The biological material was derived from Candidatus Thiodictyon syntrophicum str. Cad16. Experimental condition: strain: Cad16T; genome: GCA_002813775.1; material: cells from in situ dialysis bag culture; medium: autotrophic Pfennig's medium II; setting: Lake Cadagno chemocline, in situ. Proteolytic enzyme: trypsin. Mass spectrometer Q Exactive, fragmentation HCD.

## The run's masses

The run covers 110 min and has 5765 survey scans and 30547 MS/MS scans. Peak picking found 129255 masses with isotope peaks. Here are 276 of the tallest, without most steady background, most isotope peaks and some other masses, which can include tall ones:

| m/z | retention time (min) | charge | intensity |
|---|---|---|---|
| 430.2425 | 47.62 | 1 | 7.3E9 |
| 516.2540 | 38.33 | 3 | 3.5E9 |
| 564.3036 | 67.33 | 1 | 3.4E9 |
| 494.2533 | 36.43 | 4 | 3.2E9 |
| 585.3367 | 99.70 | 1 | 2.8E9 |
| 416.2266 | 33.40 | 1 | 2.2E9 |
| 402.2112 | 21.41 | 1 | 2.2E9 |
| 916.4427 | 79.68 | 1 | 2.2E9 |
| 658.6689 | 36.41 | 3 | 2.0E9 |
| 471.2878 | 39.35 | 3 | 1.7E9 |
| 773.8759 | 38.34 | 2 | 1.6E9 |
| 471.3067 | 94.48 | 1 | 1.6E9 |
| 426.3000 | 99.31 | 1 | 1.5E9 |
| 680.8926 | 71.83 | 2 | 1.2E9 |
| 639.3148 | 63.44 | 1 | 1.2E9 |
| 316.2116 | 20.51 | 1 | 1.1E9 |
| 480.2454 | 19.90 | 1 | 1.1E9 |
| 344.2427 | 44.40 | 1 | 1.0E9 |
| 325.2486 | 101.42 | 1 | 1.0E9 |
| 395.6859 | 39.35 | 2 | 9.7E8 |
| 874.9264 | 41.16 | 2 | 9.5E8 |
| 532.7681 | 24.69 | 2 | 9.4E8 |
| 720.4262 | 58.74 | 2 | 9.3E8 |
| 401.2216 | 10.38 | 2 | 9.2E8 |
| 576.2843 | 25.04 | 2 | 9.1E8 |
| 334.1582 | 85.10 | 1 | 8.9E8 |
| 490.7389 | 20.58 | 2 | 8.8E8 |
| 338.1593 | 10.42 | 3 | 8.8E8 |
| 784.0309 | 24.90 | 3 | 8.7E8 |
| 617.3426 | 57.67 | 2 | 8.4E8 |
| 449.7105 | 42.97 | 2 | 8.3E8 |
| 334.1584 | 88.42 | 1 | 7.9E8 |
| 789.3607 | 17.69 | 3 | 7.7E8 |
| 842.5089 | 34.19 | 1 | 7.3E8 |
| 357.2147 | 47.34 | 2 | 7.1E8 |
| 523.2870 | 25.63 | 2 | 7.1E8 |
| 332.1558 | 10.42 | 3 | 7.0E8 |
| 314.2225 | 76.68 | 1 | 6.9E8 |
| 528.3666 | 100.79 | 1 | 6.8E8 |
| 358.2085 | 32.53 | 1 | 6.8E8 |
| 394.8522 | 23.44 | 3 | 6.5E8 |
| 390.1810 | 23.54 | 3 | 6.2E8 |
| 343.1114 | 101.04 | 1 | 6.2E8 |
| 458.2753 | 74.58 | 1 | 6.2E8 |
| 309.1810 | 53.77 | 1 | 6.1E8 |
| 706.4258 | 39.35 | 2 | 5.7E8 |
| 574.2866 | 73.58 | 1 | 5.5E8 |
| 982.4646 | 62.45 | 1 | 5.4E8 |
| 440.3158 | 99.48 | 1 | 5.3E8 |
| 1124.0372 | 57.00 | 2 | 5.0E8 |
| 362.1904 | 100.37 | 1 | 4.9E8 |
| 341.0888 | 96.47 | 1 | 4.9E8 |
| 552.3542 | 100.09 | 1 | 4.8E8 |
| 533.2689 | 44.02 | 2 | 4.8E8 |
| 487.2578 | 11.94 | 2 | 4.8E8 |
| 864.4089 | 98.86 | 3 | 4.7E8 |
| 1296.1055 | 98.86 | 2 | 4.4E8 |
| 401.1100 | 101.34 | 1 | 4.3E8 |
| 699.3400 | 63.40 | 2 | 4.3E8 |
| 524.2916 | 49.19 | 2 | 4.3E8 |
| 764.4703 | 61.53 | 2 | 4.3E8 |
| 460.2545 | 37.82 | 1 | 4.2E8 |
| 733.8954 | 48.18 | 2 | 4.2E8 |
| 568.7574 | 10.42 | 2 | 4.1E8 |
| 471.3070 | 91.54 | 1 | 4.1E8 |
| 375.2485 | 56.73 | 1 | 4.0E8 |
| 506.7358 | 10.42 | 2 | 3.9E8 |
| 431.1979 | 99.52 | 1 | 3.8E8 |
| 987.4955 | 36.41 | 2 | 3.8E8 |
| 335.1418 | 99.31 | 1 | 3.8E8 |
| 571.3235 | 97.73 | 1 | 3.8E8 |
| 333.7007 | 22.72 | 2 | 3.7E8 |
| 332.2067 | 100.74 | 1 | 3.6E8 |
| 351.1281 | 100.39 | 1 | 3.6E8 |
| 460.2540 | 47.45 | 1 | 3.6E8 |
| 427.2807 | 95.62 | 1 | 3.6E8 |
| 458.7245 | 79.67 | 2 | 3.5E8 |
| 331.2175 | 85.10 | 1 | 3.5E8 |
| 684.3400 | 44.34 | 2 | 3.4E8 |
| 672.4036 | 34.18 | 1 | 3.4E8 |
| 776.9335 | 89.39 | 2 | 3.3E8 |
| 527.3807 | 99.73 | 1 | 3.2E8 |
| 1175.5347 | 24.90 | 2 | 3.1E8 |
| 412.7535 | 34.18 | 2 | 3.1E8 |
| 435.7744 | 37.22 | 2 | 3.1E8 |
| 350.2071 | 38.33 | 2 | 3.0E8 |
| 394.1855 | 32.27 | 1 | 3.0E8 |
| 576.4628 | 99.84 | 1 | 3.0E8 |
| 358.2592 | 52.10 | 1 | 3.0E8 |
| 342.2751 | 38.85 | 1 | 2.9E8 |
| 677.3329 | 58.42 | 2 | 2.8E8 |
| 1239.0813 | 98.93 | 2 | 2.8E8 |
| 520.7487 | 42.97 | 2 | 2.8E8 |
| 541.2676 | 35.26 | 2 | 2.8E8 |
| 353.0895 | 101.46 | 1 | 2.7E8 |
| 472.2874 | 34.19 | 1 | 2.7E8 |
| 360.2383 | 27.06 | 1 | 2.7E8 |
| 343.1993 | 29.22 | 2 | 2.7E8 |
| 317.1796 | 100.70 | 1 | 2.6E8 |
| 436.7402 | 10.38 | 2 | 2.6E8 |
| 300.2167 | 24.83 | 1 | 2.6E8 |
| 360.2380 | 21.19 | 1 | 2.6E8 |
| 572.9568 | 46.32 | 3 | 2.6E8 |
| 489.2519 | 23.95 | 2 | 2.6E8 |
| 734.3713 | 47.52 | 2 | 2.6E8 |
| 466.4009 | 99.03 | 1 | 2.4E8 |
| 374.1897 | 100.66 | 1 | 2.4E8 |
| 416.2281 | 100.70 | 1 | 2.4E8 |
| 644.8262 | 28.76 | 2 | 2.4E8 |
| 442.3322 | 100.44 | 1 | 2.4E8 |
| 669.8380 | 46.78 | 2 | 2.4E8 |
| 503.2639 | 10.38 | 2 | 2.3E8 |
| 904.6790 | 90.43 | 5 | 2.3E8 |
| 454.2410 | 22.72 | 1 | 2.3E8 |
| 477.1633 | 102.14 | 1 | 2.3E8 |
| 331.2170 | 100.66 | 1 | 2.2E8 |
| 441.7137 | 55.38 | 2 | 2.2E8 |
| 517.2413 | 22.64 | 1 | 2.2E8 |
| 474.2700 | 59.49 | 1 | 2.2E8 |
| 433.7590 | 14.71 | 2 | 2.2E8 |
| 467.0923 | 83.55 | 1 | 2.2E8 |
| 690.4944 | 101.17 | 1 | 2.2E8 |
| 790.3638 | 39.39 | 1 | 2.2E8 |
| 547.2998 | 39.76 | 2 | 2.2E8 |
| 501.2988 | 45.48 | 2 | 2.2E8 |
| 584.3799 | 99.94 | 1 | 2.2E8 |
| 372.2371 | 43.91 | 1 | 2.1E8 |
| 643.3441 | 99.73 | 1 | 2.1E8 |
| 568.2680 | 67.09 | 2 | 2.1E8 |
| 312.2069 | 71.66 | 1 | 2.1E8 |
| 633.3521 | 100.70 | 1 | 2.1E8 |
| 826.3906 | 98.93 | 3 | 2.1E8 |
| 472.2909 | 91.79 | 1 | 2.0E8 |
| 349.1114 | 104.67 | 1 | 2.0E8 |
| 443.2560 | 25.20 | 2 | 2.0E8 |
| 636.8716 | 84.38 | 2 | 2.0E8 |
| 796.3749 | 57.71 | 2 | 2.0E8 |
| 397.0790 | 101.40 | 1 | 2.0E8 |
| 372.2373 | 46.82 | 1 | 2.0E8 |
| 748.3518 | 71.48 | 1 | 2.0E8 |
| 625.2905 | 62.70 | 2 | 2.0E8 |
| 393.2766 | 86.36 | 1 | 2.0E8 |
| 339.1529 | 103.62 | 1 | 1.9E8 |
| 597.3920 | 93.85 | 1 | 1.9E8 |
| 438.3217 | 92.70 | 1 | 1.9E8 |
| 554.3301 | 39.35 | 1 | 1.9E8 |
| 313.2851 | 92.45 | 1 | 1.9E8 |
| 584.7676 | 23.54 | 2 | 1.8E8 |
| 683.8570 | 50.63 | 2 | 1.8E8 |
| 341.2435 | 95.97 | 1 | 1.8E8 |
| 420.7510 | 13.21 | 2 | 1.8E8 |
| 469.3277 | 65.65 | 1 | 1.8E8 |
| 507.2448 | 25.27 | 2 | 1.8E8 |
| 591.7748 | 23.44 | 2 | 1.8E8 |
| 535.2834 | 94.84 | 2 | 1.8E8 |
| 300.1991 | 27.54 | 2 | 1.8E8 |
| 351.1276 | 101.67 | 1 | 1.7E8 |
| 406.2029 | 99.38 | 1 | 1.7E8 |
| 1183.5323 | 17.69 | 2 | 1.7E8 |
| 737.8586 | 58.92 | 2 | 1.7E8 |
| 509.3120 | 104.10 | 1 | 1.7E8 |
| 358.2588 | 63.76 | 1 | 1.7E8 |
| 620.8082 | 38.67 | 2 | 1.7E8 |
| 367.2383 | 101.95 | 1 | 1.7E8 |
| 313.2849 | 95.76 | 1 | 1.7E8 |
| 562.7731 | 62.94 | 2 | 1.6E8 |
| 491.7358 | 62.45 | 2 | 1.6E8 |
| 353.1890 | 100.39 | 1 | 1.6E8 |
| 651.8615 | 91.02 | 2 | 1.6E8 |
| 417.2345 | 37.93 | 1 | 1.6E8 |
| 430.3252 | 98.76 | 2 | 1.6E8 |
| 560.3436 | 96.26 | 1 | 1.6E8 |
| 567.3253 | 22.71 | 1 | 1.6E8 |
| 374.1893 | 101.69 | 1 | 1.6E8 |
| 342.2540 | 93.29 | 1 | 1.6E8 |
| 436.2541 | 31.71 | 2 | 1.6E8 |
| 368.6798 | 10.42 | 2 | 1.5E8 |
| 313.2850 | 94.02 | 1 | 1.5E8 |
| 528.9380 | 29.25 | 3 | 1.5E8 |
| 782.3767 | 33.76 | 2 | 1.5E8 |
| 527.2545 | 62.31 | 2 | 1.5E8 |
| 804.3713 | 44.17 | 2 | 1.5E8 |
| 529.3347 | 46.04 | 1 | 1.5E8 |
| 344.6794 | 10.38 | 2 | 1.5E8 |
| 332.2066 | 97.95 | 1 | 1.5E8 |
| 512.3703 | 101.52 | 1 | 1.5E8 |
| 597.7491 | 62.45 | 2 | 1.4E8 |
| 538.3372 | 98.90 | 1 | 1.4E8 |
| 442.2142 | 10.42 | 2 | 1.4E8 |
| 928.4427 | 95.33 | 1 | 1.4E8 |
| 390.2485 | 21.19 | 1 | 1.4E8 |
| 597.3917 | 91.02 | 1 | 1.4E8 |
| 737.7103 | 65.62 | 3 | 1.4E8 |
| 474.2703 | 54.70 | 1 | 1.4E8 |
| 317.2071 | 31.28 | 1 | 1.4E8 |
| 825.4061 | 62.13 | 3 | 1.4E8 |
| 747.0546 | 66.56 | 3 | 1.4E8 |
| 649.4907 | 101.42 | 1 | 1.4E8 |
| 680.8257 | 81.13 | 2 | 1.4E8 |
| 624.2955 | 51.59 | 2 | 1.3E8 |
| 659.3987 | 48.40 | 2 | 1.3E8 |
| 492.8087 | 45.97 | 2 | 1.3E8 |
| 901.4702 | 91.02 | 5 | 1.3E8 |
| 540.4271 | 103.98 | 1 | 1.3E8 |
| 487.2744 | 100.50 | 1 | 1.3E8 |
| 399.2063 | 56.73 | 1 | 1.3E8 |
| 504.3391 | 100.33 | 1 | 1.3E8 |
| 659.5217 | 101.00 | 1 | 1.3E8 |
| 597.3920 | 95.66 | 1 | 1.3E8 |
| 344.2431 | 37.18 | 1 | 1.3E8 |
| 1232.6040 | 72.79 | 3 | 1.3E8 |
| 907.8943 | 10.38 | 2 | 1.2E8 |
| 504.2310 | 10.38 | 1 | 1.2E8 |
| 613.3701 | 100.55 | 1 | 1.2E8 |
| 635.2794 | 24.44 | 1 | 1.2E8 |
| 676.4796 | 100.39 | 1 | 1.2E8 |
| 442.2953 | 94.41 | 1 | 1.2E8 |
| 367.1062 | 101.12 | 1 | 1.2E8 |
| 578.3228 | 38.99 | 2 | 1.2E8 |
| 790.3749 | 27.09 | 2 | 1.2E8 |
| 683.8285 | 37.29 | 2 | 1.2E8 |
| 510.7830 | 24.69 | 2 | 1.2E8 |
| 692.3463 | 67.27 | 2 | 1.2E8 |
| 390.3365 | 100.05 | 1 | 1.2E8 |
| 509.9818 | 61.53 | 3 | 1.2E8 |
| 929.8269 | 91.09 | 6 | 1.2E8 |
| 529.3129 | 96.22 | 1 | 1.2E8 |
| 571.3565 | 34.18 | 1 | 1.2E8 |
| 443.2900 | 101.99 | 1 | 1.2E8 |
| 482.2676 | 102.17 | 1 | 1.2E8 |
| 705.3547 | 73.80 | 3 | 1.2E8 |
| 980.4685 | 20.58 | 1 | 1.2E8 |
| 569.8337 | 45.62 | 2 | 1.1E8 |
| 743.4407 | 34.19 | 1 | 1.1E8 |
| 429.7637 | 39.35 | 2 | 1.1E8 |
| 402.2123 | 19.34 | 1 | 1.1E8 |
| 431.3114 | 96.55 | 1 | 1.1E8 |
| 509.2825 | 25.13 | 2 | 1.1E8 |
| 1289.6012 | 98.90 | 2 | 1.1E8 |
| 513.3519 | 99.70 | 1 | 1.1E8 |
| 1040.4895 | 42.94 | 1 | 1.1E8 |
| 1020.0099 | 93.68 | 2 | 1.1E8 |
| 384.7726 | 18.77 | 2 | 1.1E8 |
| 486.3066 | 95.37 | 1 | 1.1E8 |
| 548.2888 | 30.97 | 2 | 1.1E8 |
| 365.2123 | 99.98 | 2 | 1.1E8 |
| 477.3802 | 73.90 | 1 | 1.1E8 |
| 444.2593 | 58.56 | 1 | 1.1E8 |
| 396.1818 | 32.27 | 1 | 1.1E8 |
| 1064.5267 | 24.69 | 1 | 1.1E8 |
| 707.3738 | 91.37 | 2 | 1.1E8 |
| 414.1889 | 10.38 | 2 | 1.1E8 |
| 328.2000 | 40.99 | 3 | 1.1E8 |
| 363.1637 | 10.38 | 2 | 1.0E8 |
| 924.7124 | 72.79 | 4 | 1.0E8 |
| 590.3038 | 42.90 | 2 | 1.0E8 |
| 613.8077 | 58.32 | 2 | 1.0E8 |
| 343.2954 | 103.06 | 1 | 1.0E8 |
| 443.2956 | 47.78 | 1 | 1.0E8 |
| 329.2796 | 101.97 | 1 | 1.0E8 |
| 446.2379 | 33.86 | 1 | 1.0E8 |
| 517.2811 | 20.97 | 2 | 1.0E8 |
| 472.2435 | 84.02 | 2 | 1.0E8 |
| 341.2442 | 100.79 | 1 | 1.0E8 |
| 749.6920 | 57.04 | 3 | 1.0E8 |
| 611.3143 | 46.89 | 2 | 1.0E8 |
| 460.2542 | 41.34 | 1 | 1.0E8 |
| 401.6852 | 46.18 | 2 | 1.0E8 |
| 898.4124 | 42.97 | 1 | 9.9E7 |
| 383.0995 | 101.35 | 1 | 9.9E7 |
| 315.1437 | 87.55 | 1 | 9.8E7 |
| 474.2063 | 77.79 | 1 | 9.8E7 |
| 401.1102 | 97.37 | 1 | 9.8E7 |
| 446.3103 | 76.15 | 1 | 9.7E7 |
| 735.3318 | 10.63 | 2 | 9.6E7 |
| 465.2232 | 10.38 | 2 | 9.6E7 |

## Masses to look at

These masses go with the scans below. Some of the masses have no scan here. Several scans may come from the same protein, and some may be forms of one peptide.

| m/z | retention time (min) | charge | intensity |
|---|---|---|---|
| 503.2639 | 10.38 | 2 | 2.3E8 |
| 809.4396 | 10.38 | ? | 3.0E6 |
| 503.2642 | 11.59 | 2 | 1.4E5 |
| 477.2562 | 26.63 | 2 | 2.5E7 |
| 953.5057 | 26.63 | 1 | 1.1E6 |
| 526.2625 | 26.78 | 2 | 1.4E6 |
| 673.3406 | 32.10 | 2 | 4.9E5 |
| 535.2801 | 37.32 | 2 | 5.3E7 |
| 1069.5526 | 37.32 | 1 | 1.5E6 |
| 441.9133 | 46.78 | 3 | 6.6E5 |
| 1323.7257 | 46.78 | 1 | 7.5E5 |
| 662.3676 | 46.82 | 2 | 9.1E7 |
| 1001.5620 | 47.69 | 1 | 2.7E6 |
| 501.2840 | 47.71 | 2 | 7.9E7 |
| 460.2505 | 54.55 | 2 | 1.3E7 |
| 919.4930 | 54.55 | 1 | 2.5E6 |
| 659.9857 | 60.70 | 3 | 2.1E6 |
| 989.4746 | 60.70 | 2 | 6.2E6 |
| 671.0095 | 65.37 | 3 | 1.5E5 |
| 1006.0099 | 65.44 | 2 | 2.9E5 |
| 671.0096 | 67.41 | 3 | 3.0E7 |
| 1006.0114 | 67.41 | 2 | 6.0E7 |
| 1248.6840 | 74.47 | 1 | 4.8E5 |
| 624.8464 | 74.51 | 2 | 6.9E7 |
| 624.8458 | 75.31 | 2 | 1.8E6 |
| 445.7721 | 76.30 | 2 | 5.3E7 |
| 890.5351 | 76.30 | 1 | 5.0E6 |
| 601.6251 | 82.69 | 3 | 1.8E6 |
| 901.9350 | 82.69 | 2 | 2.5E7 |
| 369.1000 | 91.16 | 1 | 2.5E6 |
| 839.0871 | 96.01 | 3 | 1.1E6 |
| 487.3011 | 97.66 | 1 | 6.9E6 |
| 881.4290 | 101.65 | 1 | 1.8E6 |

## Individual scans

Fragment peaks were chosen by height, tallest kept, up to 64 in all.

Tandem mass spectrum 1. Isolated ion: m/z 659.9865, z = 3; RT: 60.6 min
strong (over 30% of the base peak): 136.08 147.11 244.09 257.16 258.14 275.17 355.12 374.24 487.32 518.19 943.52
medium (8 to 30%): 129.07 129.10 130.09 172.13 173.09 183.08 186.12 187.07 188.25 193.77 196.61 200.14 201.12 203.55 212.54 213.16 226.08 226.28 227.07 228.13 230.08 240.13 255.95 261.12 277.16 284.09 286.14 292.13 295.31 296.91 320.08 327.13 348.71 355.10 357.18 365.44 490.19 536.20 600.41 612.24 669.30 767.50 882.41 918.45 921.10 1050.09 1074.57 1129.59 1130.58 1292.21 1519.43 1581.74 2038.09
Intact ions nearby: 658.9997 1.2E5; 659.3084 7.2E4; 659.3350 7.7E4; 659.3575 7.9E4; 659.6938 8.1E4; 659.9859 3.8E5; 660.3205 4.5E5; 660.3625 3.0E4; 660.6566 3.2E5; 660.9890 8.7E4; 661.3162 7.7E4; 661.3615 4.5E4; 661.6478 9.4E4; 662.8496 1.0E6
Rank 1: EDGAYIEAGENDNLIVQK
Estimated confidence: 90%
Could also be: none
Protein: Phosphate ABC transporter substrate-binding protein (THSYN_05760, A0A2K8U645, Candidatus Thiodictyon)
Peak labels: 129.07 int GA, 129.10 y1-H2O, 130.09 y1-NH3, 136.08 imm. Y, 147.11 y1, 187.07 int GE, 200.14 int NL-CO, 213.16 int IV, 226.08 int EN-H2O, 227.07 b2-H2O, 228.13 int NL, 230.08 int ND, 244.09 int EN, 257.16 y2-H2O, 258.14 y2-NH3, 275.17 y2, 277.16 int YI, 284.09 b3-H2O, 292.13 int GAY, 355.12 b4-H2O, 374.24 y3, 487.32 y4, 518.19 b5-H2O, 536.20 b5, 600.41 y5, 943.52 y8, 1129.59 y10

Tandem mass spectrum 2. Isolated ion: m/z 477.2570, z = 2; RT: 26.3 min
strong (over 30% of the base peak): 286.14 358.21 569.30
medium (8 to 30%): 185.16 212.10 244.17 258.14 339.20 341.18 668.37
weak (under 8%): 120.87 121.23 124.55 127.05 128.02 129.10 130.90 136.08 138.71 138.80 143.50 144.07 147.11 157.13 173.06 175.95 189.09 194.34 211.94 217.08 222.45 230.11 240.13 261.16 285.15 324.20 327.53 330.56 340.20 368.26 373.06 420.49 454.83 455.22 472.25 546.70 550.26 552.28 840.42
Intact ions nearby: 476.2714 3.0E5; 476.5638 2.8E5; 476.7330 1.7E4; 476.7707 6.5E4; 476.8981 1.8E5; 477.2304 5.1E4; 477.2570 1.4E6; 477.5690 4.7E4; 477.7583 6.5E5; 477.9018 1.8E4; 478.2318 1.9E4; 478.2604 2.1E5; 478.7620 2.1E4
Rank 1: GDLVPNPNK
Estimated confidence: 99%
Could also be: none
Protein: Phosphate ABC transporter substrate-binding protein (THSYN_05760, A0A2K8U645, Candidatus Thiodictyon)
Peak labels: 129.10 y1-H2O, 147.11 y1, 173.06 b2, 212.10 int PN, 258.14 a3, 261.16 y2, 285.15 y5^2, 286.14 b3, 340.20 y3-H2O, 341.18 y3-NH3, 358.21 y3, 455.22 y4-NH3, 472.25 y4, 552.28 y5-NH3, 569.30 y5, 668.37 y6

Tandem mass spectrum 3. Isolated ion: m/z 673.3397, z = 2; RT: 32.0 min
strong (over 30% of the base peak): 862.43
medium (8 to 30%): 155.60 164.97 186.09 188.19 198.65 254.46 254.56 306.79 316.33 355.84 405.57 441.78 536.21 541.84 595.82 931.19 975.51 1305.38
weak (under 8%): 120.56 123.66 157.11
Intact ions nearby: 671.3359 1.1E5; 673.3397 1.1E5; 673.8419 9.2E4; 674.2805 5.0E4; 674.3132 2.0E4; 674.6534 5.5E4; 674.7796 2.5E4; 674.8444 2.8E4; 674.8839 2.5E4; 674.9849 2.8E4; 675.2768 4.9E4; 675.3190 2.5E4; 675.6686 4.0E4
Rank 1: ANGQLGTDTELAR
Estimated confidence: 90%
Could also be: none
Protein: Uncharacterized protein (THSYN_27685, A0A2K8UFH9, Candidatus Thiodictyon)
Peak labels: 186.09 b2, 862.43 y8, 975.51 y9

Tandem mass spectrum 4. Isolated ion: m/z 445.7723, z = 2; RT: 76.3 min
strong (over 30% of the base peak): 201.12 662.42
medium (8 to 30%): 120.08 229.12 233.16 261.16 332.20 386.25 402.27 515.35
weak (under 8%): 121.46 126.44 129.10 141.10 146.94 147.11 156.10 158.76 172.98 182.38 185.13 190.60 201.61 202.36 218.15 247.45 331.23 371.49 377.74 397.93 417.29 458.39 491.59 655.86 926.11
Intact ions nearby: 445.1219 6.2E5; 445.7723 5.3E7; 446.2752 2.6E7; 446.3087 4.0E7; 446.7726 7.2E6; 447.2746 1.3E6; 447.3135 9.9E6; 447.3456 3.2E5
Rank 1: DIFLALAK
Estimated confidence: 98%
Could also be: none
Protein: Phosphate ABC transporter substrate-binding protein (THSYN_05760, A0A2K8U645, Candidatus Thiodictyon)
Peak labels: 120.08 imm. F, 129.10 y1-H2O, 147.11 y1, 185.13 int LA, 201.12 a2, 218.15 y2, 229.12 b2, 233.16 int IF-CO, 261.16 int IF, 331.23 y3, 332.20 int FLA, 402.27 y4, 515.35 y5, 662.42 y6

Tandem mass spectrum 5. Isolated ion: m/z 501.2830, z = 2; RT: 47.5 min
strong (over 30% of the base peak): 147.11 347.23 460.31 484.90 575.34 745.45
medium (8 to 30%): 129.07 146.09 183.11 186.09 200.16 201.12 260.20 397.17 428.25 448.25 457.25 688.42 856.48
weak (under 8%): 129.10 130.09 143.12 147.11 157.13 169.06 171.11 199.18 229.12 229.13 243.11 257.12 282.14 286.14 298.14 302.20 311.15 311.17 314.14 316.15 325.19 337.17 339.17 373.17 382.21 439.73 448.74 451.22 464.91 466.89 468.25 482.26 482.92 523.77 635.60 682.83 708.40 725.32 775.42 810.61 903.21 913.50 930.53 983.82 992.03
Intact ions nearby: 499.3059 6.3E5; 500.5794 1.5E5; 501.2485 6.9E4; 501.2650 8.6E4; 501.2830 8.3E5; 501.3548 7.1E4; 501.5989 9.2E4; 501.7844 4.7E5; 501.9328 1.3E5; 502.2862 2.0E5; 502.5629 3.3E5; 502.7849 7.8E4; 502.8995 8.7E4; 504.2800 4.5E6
Rank 1: AGQGLDLSLK
Estimated confidence: 99%
Could also be: none
Protein: Phosphate ABC transporter substrate-binding protein (THSYN_05760, A0A2K8U645, Candidatus Thiodictyon)
Peak labels: 129.07 b2, 129.10 y1-H2O, 130.09 y1-NH3, 143.12 int GL-CO, 147.11 y1, 171.11 int GL, 183.11 int LS-H2O, 186.09 int GQ, 201.12 int LS, 229.12 int LD, 229.13 a3, 243.11 int GQG, 257.12 b3, 260.20 y2, 286.14 int GLD, 298.14 int DLS-H2O, 314.14 b4, 316.15 int DLS, 347.23 y3, 428.25 y8-H2O^2, 457.25 y9-NH3^2, 460.31 y4, 575.34 y5, 688.42 y6, 745.45 y7, 856.48 y8-NH3, 913.50 y9-NH3, 930.53 y9

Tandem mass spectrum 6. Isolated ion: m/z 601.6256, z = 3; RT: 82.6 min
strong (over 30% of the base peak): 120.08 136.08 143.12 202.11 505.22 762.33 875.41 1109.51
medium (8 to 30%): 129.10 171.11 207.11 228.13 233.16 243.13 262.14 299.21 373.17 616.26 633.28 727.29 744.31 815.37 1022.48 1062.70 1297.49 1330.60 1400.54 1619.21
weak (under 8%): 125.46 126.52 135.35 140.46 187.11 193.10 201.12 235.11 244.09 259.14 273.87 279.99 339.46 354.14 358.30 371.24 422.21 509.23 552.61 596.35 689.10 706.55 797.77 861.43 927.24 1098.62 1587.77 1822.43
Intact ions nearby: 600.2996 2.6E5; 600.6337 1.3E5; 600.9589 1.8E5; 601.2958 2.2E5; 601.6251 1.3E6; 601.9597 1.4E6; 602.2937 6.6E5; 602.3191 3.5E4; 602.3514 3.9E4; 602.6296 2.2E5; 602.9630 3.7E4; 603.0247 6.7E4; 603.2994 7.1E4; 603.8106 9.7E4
Rank 1: AVGVFGYSFLEQNEDK
Estimated confidence: 99%
Could also be: none
Protein: Phosphate ABC transporter substrate-binding protein (THSYN_05760, A0A2K8U645, Candidatus Thiodictyon)
Peak labels: 120.08 imm. F, 129.10 y1-H2O, 136.08 imm. Y, 143.12 a2, 171.11 b2, 207.11 int SF-CO, 228.13 b3, 235.11 int SF, 243.13 int LE, 244.09 int NE, 262.14 y2, 373.17 y3-H2O, 505.22 y4, 616.26 y5-NH3, 633.28 y5, 744.31 y6-H2O, 762.33 y6, 875.41 y7, 1022.48 y8, 1109.51 y9

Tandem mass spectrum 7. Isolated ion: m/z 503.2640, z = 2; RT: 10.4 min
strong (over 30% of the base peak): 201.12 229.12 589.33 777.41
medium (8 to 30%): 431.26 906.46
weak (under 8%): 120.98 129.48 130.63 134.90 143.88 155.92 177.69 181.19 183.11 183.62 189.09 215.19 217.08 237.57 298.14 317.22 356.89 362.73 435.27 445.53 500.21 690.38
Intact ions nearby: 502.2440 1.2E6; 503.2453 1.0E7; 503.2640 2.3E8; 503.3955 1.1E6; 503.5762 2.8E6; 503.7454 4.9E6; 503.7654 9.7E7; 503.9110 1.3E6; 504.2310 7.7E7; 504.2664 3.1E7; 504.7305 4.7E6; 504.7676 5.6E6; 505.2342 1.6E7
Rank 1: VESTGTGGGIK
Estimated confidence: 99%
Could also be: none
Protein: Phosphate ABC transporter substrate-binding protein (THSYN_05760, A0A2K8U645, Candidatus Thiodictyon)
Peak labels: 189.09 int ST, 201.12 a2, 217.08 int ES, 229.12 b2, 298.14 b3-H2O, 317.22 y3, 431.26 y5, 589.33 y7, 690.38 y8, 777.41 y9, 906.46 y10

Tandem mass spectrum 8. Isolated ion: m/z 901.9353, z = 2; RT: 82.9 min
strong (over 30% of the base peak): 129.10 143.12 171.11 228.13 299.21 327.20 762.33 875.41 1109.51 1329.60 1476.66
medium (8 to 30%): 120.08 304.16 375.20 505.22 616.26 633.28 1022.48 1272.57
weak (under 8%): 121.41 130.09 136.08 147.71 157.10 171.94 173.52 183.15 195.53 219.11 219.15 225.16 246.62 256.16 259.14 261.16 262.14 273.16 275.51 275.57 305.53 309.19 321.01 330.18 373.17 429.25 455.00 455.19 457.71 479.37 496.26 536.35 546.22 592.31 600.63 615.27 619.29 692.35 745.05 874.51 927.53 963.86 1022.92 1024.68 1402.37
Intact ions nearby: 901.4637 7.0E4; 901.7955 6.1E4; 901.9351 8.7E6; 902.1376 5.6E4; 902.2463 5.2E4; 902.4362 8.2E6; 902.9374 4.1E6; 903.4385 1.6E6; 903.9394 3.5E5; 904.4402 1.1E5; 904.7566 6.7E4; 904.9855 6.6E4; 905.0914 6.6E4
Same neutral mass as scan 6, at another charge and at about the same time. Shared peaks include scan 6's b3, y2, y4, y5, y6, y7, y8 and y9.
Rank 1: AVGVFGYSFLEQNEDK
Estimated confidence: 99%
Could also be: none
Protein: Phosphate ABC transporter substrate-binding protein (THSYN_05760, A0A2K8U645, Candidatus Thiodictyon)
Peak labels: 120.08 imm. F, 129.10 y1-H2O, 130.09 y1-NH3, 136.08 imm. Y, 143.12 a2, 157.10 int VG, 171.11 b2, 228.13 b3, 256.16 int VGV, 261.16 int FL, 262.14 y2, 299.21 a4, 304.16 int GVF, 309.19 b4-H2O, 327.20 b4, 373.17 y3-H2O, 455.19 int FGYS, 505.22 y4, 615.27 y5-H2O, 616.26 y5-NH3, 633.28 y5, 762.33 y6, 875.41 y7, 1022.48 y8, 1109.51 y9, 1272.57 y10, 1329.60 y11, 1476.66 y12

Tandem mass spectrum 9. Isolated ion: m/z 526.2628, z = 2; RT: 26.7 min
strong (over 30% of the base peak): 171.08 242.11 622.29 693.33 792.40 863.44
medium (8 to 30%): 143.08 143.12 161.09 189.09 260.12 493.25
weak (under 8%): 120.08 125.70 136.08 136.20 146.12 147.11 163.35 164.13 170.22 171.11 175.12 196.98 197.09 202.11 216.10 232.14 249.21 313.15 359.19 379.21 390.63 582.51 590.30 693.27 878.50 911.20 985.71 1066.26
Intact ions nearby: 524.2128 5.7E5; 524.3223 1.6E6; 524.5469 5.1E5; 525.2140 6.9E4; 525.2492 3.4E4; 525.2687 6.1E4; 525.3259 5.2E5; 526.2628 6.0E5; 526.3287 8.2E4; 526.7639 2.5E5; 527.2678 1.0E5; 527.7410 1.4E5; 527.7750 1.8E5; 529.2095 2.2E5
Rank 1: STAVAENFGR
Estimated confidence: 99%
Could also be: none
Protein: Phosphate ABC transporter substrate-binding protein (THSYN_05760, A0A2K8U645, Candidatus Thiodictyon)
Peak labels: 120.08 imm. F, 143.12 int AV-CO, 161.09 a2, 171.08 b2-H2O, 171.11 int AV, 175.12 y1, 189.09 b2, 232.14 y2, 242.11 b3-H2O, 260.12 b3, 359.19 b4, 379.21 y3, 493.25 y4, 622.29 y5, 693.33 y6, 792.40 y7, 863.44 y8

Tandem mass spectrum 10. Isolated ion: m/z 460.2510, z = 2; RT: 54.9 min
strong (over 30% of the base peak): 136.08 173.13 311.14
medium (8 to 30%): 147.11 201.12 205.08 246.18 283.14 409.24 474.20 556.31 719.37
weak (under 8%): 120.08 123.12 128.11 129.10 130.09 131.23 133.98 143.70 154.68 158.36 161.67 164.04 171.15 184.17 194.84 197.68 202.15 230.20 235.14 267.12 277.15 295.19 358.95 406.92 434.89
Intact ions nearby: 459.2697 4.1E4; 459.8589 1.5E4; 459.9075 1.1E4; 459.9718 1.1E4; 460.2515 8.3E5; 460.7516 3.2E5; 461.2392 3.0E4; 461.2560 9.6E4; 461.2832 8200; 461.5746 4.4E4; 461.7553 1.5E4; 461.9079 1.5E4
Rank 1: SLYFYVK
Estimated confidence: 99%
Could also be: none
Protein: Phosphate ABC transporter substrate-binding protein (THSYN_05760, A0A2K8U645, Candidatus Thiodictyon)
Peak labels: 120.08 imm. F, 129.10 y1-H2O, 130.09 y1-NH3, 136.08 imm. Y, 147.11 y1, 173.13 a2, 201.12 b2, 246.18 y2, 277.15 int LY, 283.14 int YF-CO, 311.14 int YF, 409.24 y3, 474.20 int YFY, 556.31 y4, 719.37 y5

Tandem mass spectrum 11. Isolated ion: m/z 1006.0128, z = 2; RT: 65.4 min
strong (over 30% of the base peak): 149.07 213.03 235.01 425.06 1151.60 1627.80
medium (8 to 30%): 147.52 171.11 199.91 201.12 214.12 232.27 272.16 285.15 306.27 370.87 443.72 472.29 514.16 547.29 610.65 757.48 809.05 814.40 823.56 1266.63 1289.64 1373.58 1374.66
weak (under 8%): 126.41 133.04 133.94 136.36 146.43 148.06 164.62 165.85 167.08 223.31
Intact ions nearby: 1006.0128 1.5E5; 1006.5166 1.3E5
Rank 1: VGGVAPTYDSISSAAYPISR
Estimated confidence: 90%
Could also be: none
Protein: Phosphate ABC transporter substrate-binding protein (THSYN_05760, A0A2K8U645, Candidatus Thiodictyon)
Peak labels: 214.12 b3, 285.15 int GGVA, 472.29 y4, 814.40 y15^2, 1151.60 y11, 1266.63 y12, 1627.80 y15

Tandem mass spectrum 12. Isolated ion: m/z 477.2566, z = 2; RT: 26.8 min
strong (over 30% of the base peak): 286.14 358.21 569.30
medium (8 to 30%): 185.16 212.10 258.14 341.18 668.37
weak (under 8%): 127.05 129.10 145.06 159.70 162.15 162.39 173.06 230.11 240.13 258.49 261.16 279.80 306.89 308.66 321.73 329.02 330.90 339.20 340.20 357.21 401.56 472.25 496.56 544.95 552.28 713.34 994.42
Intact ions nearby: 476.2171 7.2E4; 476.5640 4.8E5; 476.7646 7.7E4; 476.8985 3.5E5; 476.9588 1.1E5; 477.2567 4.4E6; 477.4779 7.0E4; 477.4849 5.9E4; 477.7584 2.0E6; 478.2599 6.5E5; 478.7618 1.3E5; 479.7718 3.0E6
Same precursor as scan 2. Shared peaks include that scan's b2, b3, y2, y3, y4, y5 and y6.
Rank 1: GDLVPNPNK
Estimated confidence: 99%
Could also be: none
Protein: Phosphate ABC transporter substrate-binding protein (THSYN_05760, A0A2K8U645, Candidatus Thiodictyon)
Peak labels: 129.10 y1-H2O, 145.06 a2, 173.06 b2, 212.10 int PN, 258.14 a3, 261.16 y2, 286.14 b3, 340.20 y3-H2O, 341.18 y3-NH3, 358.21 y3, 472.25 y4, 552.28 y5-NH3, 569.30 y5, 668.37 y6

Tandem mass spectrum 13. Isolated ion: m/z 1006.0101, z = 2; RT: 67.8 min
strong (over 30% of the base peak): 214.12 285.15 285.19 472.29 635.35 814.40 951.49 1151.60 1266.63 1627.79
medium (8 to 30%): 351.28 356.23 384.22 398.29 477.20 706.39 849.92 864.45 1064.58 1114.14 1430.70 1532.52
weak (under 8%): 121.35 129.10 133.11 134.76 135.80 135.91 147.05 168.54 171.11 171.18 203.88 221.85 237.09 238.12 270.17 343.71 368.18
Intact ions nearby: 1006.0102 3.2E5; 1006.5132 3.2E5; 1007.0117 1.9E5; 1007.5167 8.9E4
The same precursor as scan 11, but 2 min later. The peaks in common include that scan's b3, y4, y11, y12, y15 and y15^2.
Rank 1: VGGVAPTYDSISSAAYPISR
Estimated confidence: 99%
Could also be: none
Protein: Phosphate ABC transporter substrate-binding protein (THSYN_05760, A0A2K8U645, Candidatus Thiodictyon)
Peak labels: 129.10 a2, 171.11 int VA, 214.12 b3, 285.15 int GGVA, 356.23 a5, 384.22 b5, 472.29 y4, 477.20 int PTYD, 635.35 y5, 706.39 y6, 814.40 y15^2, 849.92 y16^2, 864.45 y8, 951.49 y9, 1064.58 y10, 1151.60 y11, 1266.63 y12, 1627.79 y15

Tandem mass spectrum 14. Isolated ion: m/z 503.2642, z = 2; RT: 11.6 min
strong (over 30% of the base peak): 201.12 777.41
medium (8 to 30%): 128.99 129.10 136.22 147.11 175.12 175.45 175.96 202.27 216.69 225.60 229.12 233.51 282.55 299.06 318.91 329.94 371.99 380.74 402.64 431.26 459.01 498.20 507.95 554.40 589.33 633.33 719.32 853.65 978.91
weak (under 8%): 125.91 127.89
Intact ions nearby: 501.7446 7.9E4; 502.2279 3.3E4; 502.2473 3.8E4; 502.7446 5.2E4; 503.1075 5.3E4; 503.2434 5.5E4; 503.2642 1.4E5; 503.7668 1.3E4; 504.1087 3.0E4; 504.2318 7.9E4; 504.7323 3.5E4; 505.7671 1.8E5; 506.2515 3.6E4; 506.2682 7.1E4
Same precursor as scan 7. Shared peaks include that scan's b2, y5, y7 and y9.
Rank 1: VESTGTGGGIK
Estimated confidence: 90%
Could also be: none
Protein: Phosphate ABC transporter substrate-binding protein (THSYN_05760, A0A2K8U645, Candidatus Thiodictyon)
Peak labels: 129.10 y1-H2O, 147.11 y1, 201.12 a2, 229.12 b2, 431.26 y5, 589.33 y7, 777.41 y9

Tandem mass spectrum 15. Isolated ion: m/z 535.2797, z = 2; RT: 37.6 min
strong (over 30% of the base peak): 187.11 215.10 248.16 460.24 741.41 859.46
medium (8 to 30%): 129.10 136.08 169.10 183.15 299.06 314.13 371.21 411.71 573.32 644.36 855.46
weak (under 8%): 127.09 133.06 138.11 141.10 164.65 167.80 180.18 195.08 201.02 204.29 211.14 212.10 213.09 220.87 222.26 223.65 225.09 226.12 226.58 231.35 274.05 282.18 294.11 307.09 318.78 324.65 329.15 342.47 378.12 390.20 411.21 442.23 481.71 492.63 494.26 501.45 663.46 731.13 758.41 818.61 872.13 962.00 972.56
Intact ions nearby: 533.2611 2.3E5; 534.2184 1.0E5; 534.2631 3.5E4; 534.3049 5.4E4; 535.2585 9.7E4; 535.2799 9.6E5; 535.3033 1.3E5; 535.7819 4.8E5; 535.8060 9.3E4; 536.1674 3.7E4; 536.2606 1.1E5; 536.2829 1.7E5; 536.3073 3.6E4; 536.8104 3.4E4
Rank 1: DVNPALPDTK
Estimated confidence: 99%
Could also be: none
Protein: Phosphate ABC transporter substrate-binding protein (THSYN_05760, A0A2K8U645, Candidatus Thiodictyon)
Peak labels: 129.10 y1-H2O, 141.10 int PA-CO, 169.10 int PA, 183.15 int LP-CO, 187.11 a2, 211.14 int LP, 212.10 int NP, 213.09 int PD, 215.10 b2, 248.16 y2, 282.18 int PAL, 314.13 int PDT, 329.15 b3, 371.21 y7^2, 442.23 y4-H2O, 460.24 y4, 494.26 int PALPD, 573.32 y5, 644.36 y6, 741.41 y7, 855.46 y8

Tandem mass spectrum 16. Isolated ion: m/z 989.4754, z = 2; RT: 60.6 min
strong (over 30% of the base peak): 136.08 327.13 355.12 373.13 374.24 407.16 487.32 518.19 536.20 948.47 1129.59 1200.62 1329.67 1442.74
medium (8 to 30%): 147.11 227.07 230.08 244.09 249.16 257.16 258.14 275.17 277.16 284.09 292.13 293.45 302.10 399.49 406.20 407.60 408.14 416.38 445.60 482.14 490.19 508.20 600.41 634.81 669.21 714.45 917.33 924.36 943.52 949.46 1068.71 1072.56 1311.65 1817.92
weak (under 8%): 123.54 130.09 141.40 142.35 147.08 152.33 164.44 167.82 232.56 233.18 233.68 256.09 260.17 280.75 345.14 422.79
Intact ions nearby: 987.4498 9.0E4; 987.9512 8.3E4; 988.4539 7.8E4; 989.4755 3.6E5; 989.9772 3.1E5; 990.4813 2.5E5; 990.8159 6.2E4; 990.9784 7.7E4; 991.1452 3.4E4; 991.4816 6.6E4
The same neutral mass as scan 1, in a different charge state and at about the same time. Shared peaks include scan 1's b5, y1, y2, y3, y4, y5, y8 and y10.
Rank 1: EDGAYIEAGENDNLIVQK
Estimated confidence: 99%
Could also be: none
Protein: Phosphate ABC transporter substrate-binding protein (THSYN_05760, A0A2K8U645, Candidatus Thiodictyon)
Peak labels: 130.09 y1-NH3, 136.08 imm. Y, 147.11 y1, 227.07 b2-H2O, 230.08 int ND, 244.09 int EN, 249.16 int YI-CO, 257.16 y2-H2O, 258.14 y2-NH3, 275.17 y2, 277.16 int YI, 284.09 b3-H2O, 292.13 int GAY, 302.10 b3, 345.14 a4, 355.12 b4-H2O, 373.13 b4, 374.24 y3, 406.20 int YIE, 407.16 int DGAY, 487.32 y4, 508.20 a5, 518.19 b5-H2O, 536.20 b5, 600.41 y5, 714.45 y6, 943.52 y8, 1072.56 y9, 1129.59 y10, 1200.62 y11, 1311.65 y12-H2O, 1329.67 y12, 1442.74 y13

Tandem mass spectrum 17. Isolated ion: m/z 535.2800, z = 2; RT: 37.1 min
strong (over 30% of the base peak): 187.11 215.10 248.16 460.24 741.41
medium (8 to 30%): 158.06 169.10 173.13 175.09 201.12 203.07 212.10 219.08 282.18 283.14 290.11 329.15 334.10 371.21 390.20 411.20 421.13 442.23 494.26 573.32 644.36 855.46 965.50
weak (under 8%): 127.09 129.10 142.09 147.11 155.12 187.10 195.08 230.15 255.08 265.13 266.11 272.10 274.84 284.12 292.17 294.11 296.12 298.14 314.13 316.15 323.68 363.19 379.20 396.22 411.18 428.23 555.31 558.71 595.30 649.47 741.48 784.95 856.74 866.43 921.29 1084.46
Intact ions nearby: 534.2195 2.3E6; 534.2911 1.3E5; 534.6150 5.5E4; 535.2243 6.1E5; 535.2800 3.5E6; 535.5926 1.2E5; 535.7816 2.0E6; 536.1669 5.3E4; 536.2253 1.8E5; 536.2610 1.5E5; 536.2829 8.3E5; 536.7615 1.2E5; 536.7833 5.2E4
Same precursor as scan 15. The peaks in common include that scan's b3, y2, y4, y5, y6, y7, y7^2 and y8.
Rank 1: DVNPALPDTK
Estimated confidence: 99%
Could also be: none
Protein: Phosphate ABC transporter substrate-binding protein (THSYN_05760, A0A2K8U645, Candidatus Thiodictyon)
Peak labels: 129.10 y1-H2O, 147.11 y1, 169.10 int PA, 187.11 a2, 212.10 int NP, 215.10 b2, 230.15 y2-H2O, 248.16 y2, 282.18 int PAL, 283.14 int NPA, 314.13 int PDT, 329.15 b3, 363.19 y3, 371.21 y7^2, 396.22 int NPAL, 428.23 y8^2, 442.23 y4-H2O, 460.24 y4, 494.26 int PALPD, 555.31 y5-H2O, 573.32 y5, 644.36 y6, 741.41 y7, 855.46 y8

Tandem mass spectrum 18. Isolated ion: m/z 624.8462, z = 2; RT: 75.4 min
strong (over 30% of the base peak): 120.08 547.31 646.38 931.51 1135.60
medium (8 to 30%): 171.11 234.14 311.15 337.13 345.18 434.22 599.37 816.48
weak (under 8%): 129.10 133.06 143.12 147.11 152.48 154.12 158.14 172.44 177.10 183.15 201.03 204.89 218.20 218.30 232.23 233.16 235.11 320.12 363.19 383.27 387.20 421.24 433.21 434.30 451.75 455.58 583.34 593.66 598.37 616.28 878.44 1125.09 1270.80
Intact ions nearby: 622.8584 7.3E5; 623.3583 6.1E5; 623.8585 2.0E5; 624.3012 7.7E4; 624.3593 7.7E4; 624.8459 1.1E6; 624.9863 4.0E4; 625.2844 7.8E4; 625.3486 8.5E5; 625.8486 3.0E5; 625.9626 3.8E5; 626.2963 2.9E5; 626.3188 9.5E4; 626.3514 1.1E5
Rank 1: IGFDGIVLAESK
Estimated confidence: 99%
Could also be: none
Protein: Phosphate ABC transporter substrate-binding protein (THSYN_05760, A0A2K8U645, Candidatus Thiodictyon)
Peak labels: 120.08 imm. F, 129.10 y1-H2O, 143.12 a2, 147.11 y1, 171.11 b2, 234.14 y2, 320.12 int GFD, 345.18 y3-H2O, 363.19 y3, 383.27 int GIVL, 433.21 b4, 434.22 y4, 547.31 y5, 646.38 y6, 816.48 y8, 931.51 y9, 1135.60 y11

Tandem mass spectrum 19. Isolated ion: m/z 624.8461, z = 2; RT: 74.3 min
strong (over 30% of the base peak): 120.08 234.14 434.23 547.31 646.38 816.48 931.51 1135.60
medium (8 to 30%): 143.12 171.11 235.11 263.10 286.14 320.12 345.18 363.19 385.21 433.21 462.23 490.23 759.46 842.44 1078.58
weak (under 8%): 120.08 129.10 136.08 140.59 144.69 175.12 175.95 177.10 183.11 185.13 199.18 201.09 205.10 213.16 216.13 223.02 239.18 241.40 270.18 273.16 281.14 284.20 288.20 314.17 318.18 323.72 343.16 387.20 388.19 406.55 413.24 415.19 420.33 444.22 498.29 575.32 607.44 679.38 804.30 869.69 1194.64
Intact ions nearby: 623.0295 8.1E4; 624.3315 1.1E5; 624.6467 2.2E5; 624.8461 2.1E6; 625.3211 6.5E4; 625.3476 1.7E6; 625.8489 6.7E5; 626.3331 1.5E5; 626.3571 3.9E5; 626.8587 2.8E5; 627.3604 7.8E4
Same precursor as scan 18. Recurring here: that scan's y2, y3, y4, y5, y6, y8, y9 and y11.
Rank 1: IGFDGIVLAESK
Estimated confidence: 99%
Could also be: none
Protein: Phosphate ABC transporter substrate-binding protein (THSYN_05760, A0A2K8U645, Candidatus Thiodictyon)
Peak labels: 120.08 imm. F, 129.10 y1-H2O, 143.12 a2, 171.11 b2, 177.10 int GF-CO, 185.13 int LA, 201.09 int AE, 205.10 int GF, 213.16 int IV, 216.13 y2-H2O, 234.14 y2, 235.11 int FD-CO, 263.10 int FD, 270.18 int GIV, 284.20 int VLA, 286.14 int DGI, 314.17 int LAE, 318.18 b3, 320.12 int GFD, 345.18 y3-H2O, 363.19 y3, 385.21 int DGIV, 413.24 int VLAE, 415.19 b4-H2O, 433.21 b4, 434.23 y4, 462.23 a5, 490.23 b5, 547.31 y5, 646.38 y6, 759.46 y7, 816.48 y8, 931.51 y9, 1078.58 y10, 1135.60 y11

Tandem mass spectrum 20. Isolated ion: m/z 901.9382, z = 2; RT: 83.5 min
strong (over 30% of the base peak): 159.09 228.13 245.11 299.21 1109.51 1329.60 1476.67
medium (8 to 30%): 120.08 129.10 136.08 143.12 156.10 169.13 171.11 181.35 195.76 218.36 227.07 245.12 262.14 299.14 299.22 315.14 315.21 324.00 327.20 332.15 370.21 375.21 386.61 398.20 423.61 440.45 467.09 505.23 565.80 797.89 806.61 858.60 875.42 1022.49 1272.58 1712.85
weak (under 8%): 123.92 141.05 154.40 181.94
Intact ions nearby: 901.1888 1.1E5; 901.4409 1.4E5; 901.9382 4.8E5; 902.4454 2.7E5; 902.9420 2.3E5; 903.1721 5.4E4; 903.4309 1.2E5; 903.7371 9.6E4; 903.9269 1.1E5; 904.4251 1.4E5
Same precursor as scan 8. Shared peaks include that scan's y2, y4, y7, y8, y9, y10, y11 and y12.
Rank 1: AVGVFGYSFLEQNEDK
Estimated confidence: 99%
Could also be: none
Protein: Phosphate ABC transporter substrate-binding protein (THSYN_05760, A0A2K8U645, Candidatus Thiodictyon)
Peak labels: 120.08 imm. F, 129.10 y1-H2O, 136.08 imm. Y, 143.12 a2, 171.11 b2, 228.13 b3, 245.11 y2-NH3, 262.14 y2, 299.21 a4, 327.20 b4, 505.23 y4, 875.42 y7, 1022.49 y8, 1109.51 y9, 1272.58 y10, 1329.60 y11, 1476.67 y12

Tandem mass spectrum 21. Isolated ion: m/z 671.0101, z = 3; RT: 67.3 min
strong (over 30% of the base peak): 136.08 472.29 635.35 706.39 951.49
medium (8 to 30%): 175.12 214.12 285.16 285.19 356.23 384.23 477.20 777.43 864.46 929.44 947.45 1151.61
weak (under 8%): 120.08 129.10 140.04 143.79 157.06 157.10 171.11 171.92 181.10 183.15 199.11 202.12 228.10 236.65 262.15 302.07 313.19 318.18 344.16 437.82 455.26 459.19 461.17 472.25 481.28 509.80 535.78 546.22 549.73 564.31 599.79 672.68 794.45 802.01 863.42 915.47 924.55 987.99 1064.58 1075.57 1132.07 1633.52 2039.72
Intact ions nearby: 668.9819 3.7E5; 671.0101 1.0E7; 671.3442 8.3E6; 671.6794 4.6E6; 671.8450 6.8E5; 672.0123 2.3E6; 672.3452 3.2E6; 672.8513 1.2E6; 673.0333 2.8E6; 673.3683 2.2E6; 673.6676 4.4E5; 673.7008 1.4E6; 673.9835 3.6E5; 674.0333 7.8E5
Same neutral mass as scan 11, in a different charge state, but 2 min later. Recurring here: that scan's b3, y4 and y11.
Rank 1: VGGVAPTYDSISSAAYPISR
Estimated confidence: 99%
Could also be: none
Protein: Phosphate ABC transporter substrate-binding protein (THSYN_05760, A0A2K8U645, Candidatus Thiodictyon)
Peak labels: 129.10 a2, 136.08 imm. Y, 157.10 b2, 171.11 int VA, 175.12 y1, 181.10 int PT-H2O, 199.11 int PT, 214.12 b3, 236.65 y4^2, 262.15 y2, 285.16 int GGVA, 285.19 a4, 313.19 b4, 318.18 y5^2, 356.23 a5, 384.23 b5, 455.26 y4-NH3, 472.29 y4, 477.20 int PTYD, 481.28 b6, 635.35 y5, 706.39 y6, 777.43 y7, 864.46 y8, 929.44 b10-H2O, 947.45 b10, 951.49 y9, 1064.58 y10, 1151.61 y11

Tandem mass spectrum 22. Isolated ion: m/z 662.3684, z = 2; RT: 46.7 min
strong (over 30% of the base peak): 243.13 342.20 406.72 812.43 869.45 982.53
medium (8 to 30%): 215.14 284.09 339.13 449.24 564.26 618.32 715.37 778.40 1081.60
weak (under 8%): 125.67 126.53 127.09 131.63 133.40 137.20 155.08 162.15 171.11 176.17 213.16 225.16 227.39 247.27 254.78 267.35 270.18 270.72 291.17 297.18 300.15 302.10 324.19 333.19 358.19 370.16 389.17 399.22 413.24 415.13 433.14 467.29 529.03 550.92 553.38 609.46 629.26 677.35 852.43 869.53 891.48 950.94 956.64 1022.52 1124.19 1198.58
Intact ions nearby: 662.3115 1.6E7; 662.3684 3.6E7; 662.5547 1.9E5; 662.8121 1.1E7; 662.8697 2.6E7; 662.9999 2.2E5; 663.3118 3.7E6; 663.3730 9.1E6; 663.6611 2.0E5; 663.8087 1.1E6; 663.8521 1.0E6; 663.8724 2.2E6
Rank 1: IEVLGPPPTSGTR
Estimated confidence: 99%
Could also be: none
Protein: Phosphate ABC transporter substrate-binding protein (THSYN_05760, A0A2K8U645, Candidatus Thiodictyon)
Peak labels: 127.09 int GP-CO, 155.08 int GP, 171.11 int LG, 213.16 int VL, 215.14 a2, 243.13 b2, 270.18 int VLG, 324.19 b3-H2O, 333.19 y3, 342.20 b3, 358.19 y7^2, 399.22 int EVLG, 406.72 y8^2, 618.32 y6, 715.37 y7, 812.43 y8, 852.43 y9-NH3, 869.45 y9, 982.53 y10, 1081.60 y11
Likely co-fragmented peptide: EGDMITLDGTSGK, charge 2, m/z 662.31; its peaks: 291.17 y3, 302.10 b3, 433.14 b4, 449.24 y5, 564.26 y6, 677.35 y7, 778.40 y8, 891.48 y9, 1022.52 y10

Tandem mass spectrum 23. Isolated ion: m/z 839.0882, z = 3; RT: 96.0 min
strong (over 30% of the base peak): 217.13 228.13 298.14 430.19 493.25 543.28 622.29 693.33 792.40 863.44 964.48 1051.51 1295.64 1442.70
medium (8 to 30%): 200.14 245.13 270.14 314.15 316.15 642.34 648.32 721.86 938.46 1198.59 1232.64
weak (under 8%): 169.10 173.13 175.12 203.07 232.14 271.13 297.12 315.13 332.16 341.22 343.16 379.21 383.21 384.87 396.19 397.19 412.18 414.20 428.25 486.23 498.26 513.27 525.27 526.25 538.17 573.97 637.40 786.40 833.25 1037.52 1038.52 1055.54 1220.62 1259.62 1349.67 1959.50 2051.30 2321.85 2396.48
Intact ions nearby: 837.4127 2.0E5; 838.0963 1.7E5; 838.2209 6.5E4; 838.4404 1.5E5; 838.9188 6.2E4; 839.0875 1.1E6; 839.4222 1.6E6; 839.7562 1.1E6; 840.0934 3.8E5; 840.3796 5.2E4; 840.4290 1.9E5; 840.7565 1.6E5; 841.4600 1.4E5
Compared with scan 9, this peptide measures about 1463.73 Da heavier. Shared peaks include that scan's y1, y2, y3, y4, y5, y6, y7 and y8.
Rank 1: DSINIVGSSTVFPFSTAVAENFGR
Estimated confidence: 99%
Could also be: none
Protein: Phosphate ABC transporter substrate-binding protein (THSYN_05760, A0A2K8U645, Candidatus Thiodictyon)
Peak labels: 175.12 y1, 200.14 int IN-CO, 203.07 b2, 217.13 int FP-CO, 228.13 int IN, 232.14 y2, 245.13 int FP, 297.12 int AEN-H2O, 298.14 b3-H2O, 314.15 int PFS-H2O, 315.13 int AEN, 316.15 b3, 332.16 int PFS, 341.22 int INI, 379.21 y3, 412.18 b4-H2O, 414.20 int VAEN, 428.25 int SINI, 430.19 b4, 493.25 y4, 525.27 b5-H2O, 526.25 b5-NH3, 543.28 b5, 622.29 y5, 642.34 b6, 648.32 y12^2, 693.33 y6, 721.86 y13^2, 786.40 b8, 792.40 y7, 863.44 y8, 964.48 y9, 1051.51 y10, 1055.54 b11-H2O, 1198.59 y11, 1220.62 b12, 1295.64 y12, 1442.70 y13

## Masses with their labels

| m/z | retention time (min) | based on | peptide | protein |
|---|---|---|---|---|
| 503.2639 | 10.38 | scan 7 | VESTGTGGGIK | Phosphate ABC transporter substrate-binding protein (A0A2K8U645) |
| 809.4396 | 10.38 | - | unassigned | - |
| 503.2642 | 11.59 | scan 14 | VESTGTGGGIK | Phosphate ABC transporter substrate-binding protein (A0A2K8U645) |
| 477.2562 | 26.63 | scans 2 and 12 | GDLVPNPNK | Phosphate ABC transporter substrate-binding protein (A0A2K8U645) |
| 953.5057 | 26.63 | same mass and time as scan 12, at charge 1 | GDLVPNPNK | Phosphate ABC transporter substrate-binding protein (A0A2K8U645) |
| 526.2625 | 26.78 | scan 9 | STAVAENFGR | Phosphate ABC transporter substrate-binding protein (A0A2K8U645) |
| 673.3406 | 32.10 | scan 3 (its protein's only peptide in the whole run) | ANGQLGTDTELAR | Uncharacterized protein (A0A2K8UFH9) (rests on one peptide) |
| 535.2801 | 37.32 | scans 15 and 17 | DVNPALPDTK | Phosphate ABC transporter substrate-binding protein (A0A2K8U645) |
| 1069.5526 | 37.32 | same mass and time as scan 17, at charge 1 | DVNPALPDTK | Phosphate ABC transporter substrate-binding protein (A0A2K8U645) |
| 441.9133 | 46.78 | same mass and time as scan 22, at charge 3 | IEVLGPPPTSGTR | Phosphate ABC transporter substrate-binding protein (A0A2K8U645) |
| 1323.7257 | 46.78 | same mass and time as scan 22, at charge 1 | IEVLGPPPTSGTR | Phosphate ABC transporter substrate-binding protein (A0A2K8U645) |
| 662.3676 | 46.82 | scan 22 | IEVLGPPPTSGTR | Phosphate ABC transporter substrate-binding protein (A0A2K8U645) |
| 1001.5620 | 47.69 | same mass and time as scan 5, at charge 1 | AGQGLDLSLK | Phosphate ABC transporter substrate-binding protein (A0A2K8U645) |
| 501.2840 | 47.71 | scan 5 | AGQGLDLSLK | Phosphate ABC transporter substrate-binding protein (A0A2K8U645) |
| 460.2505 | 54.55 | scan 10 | SLYFYVK | Phosphate ABC transporter substrate-binding protein (A0A2K8U645) |
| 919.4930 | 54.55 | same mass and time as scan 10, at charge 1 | SLYFYVK | Phosphate ABC transporter substrate-binding protein (A0A2K8U645) |
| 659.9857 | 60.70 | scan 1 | EDGAYIEAGENDNLIVQK | Phosphate ABC transporter substrate-binding protein (A0A2K8U645) |
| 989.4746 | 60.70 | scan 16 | EDGAYIEAGENDNLIVQK | Phosphate ABC transporter substrate-binding protein (A0A2K8U645) |
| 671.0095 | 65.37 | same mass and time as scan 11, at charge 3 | VGGVAPTYDSISSAAYPISR | Phosphate ABC transporter substrate-binding protein (A0A2K8U645) |
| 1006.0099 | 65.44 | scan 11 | VGGVAPTYDSISSAAYPISR | Phosphate ABC transporter substrate-binding protein (A0A2K8U645) |
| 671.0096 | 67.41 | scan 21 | VGGVAPTYDSISSAAYPISR | Phosphate ABC transporter substrate-binding protein (A0A2K8U645) |
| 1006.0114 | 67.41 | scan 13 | VGGVAPTYDSISSAAYPISR | Phosphate ABC transporter substrate-binding protein (A0A2K8U645) |
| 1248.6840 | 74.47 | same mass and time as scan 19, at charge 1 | IGFDGIVLAESK | Phosphate ABC transporter substrate-binding protein (A0A2K8U645) |
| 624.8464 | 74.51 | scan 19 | IGFDGIVLAESK | Phosphate ABC transporter substrate-binding protein (A0A2K8U645) |
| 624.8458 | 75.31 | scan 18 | IGFDGIVLAESK | Phosphate ABC transporter substrate-binding protein (A0A2K8U645) |
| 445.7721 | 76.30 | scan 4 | DIFLALAK | Phosphate ABC transporter substrate-binding protein (A0A2K8U645) |
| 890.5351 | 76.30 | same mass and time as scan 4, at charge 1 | DIFLALAK | Phosphate ABC transporter substrate-binding protein (A0A2K8U645) |
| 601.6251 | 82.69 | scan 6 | AVGVFGYSFLEQNEDK | Phosphate ABC transporter substrate-binding protein (A0A2K8U645) |
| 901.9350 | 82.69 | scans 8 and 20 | AVGVFGYSFLEQNEDK | Phosphate ABC transporter substrate-binding protein (A0A2K8U645) |
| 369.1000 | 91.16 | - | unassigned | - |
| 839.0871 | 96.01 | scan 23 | DSINIVGSSTVFPFSTAVAENFGR | Phosphate ABC transporter substrate-binding protein (A0A2K8U645) |
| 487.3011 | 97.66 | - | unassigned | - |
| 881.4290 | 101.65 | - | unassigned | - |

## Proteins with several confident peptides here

- Scans 1, 2, 4, 5, 6, 7, 8, 9, 10, 11, 12, 13, 14, 15, 16, 17, 18, 19, 20, 21, 22 and 23: 13 peptides of Phosphate ABC transporter substrate-binding protein (THSYN_05760, A0A2K8U645, Candidatus Thiodictyon). These scans cover residues 25-48, 56-66, 107-136, 143-151, 155-177, 215-232, 239-254 and 260-286 of its 346 residues.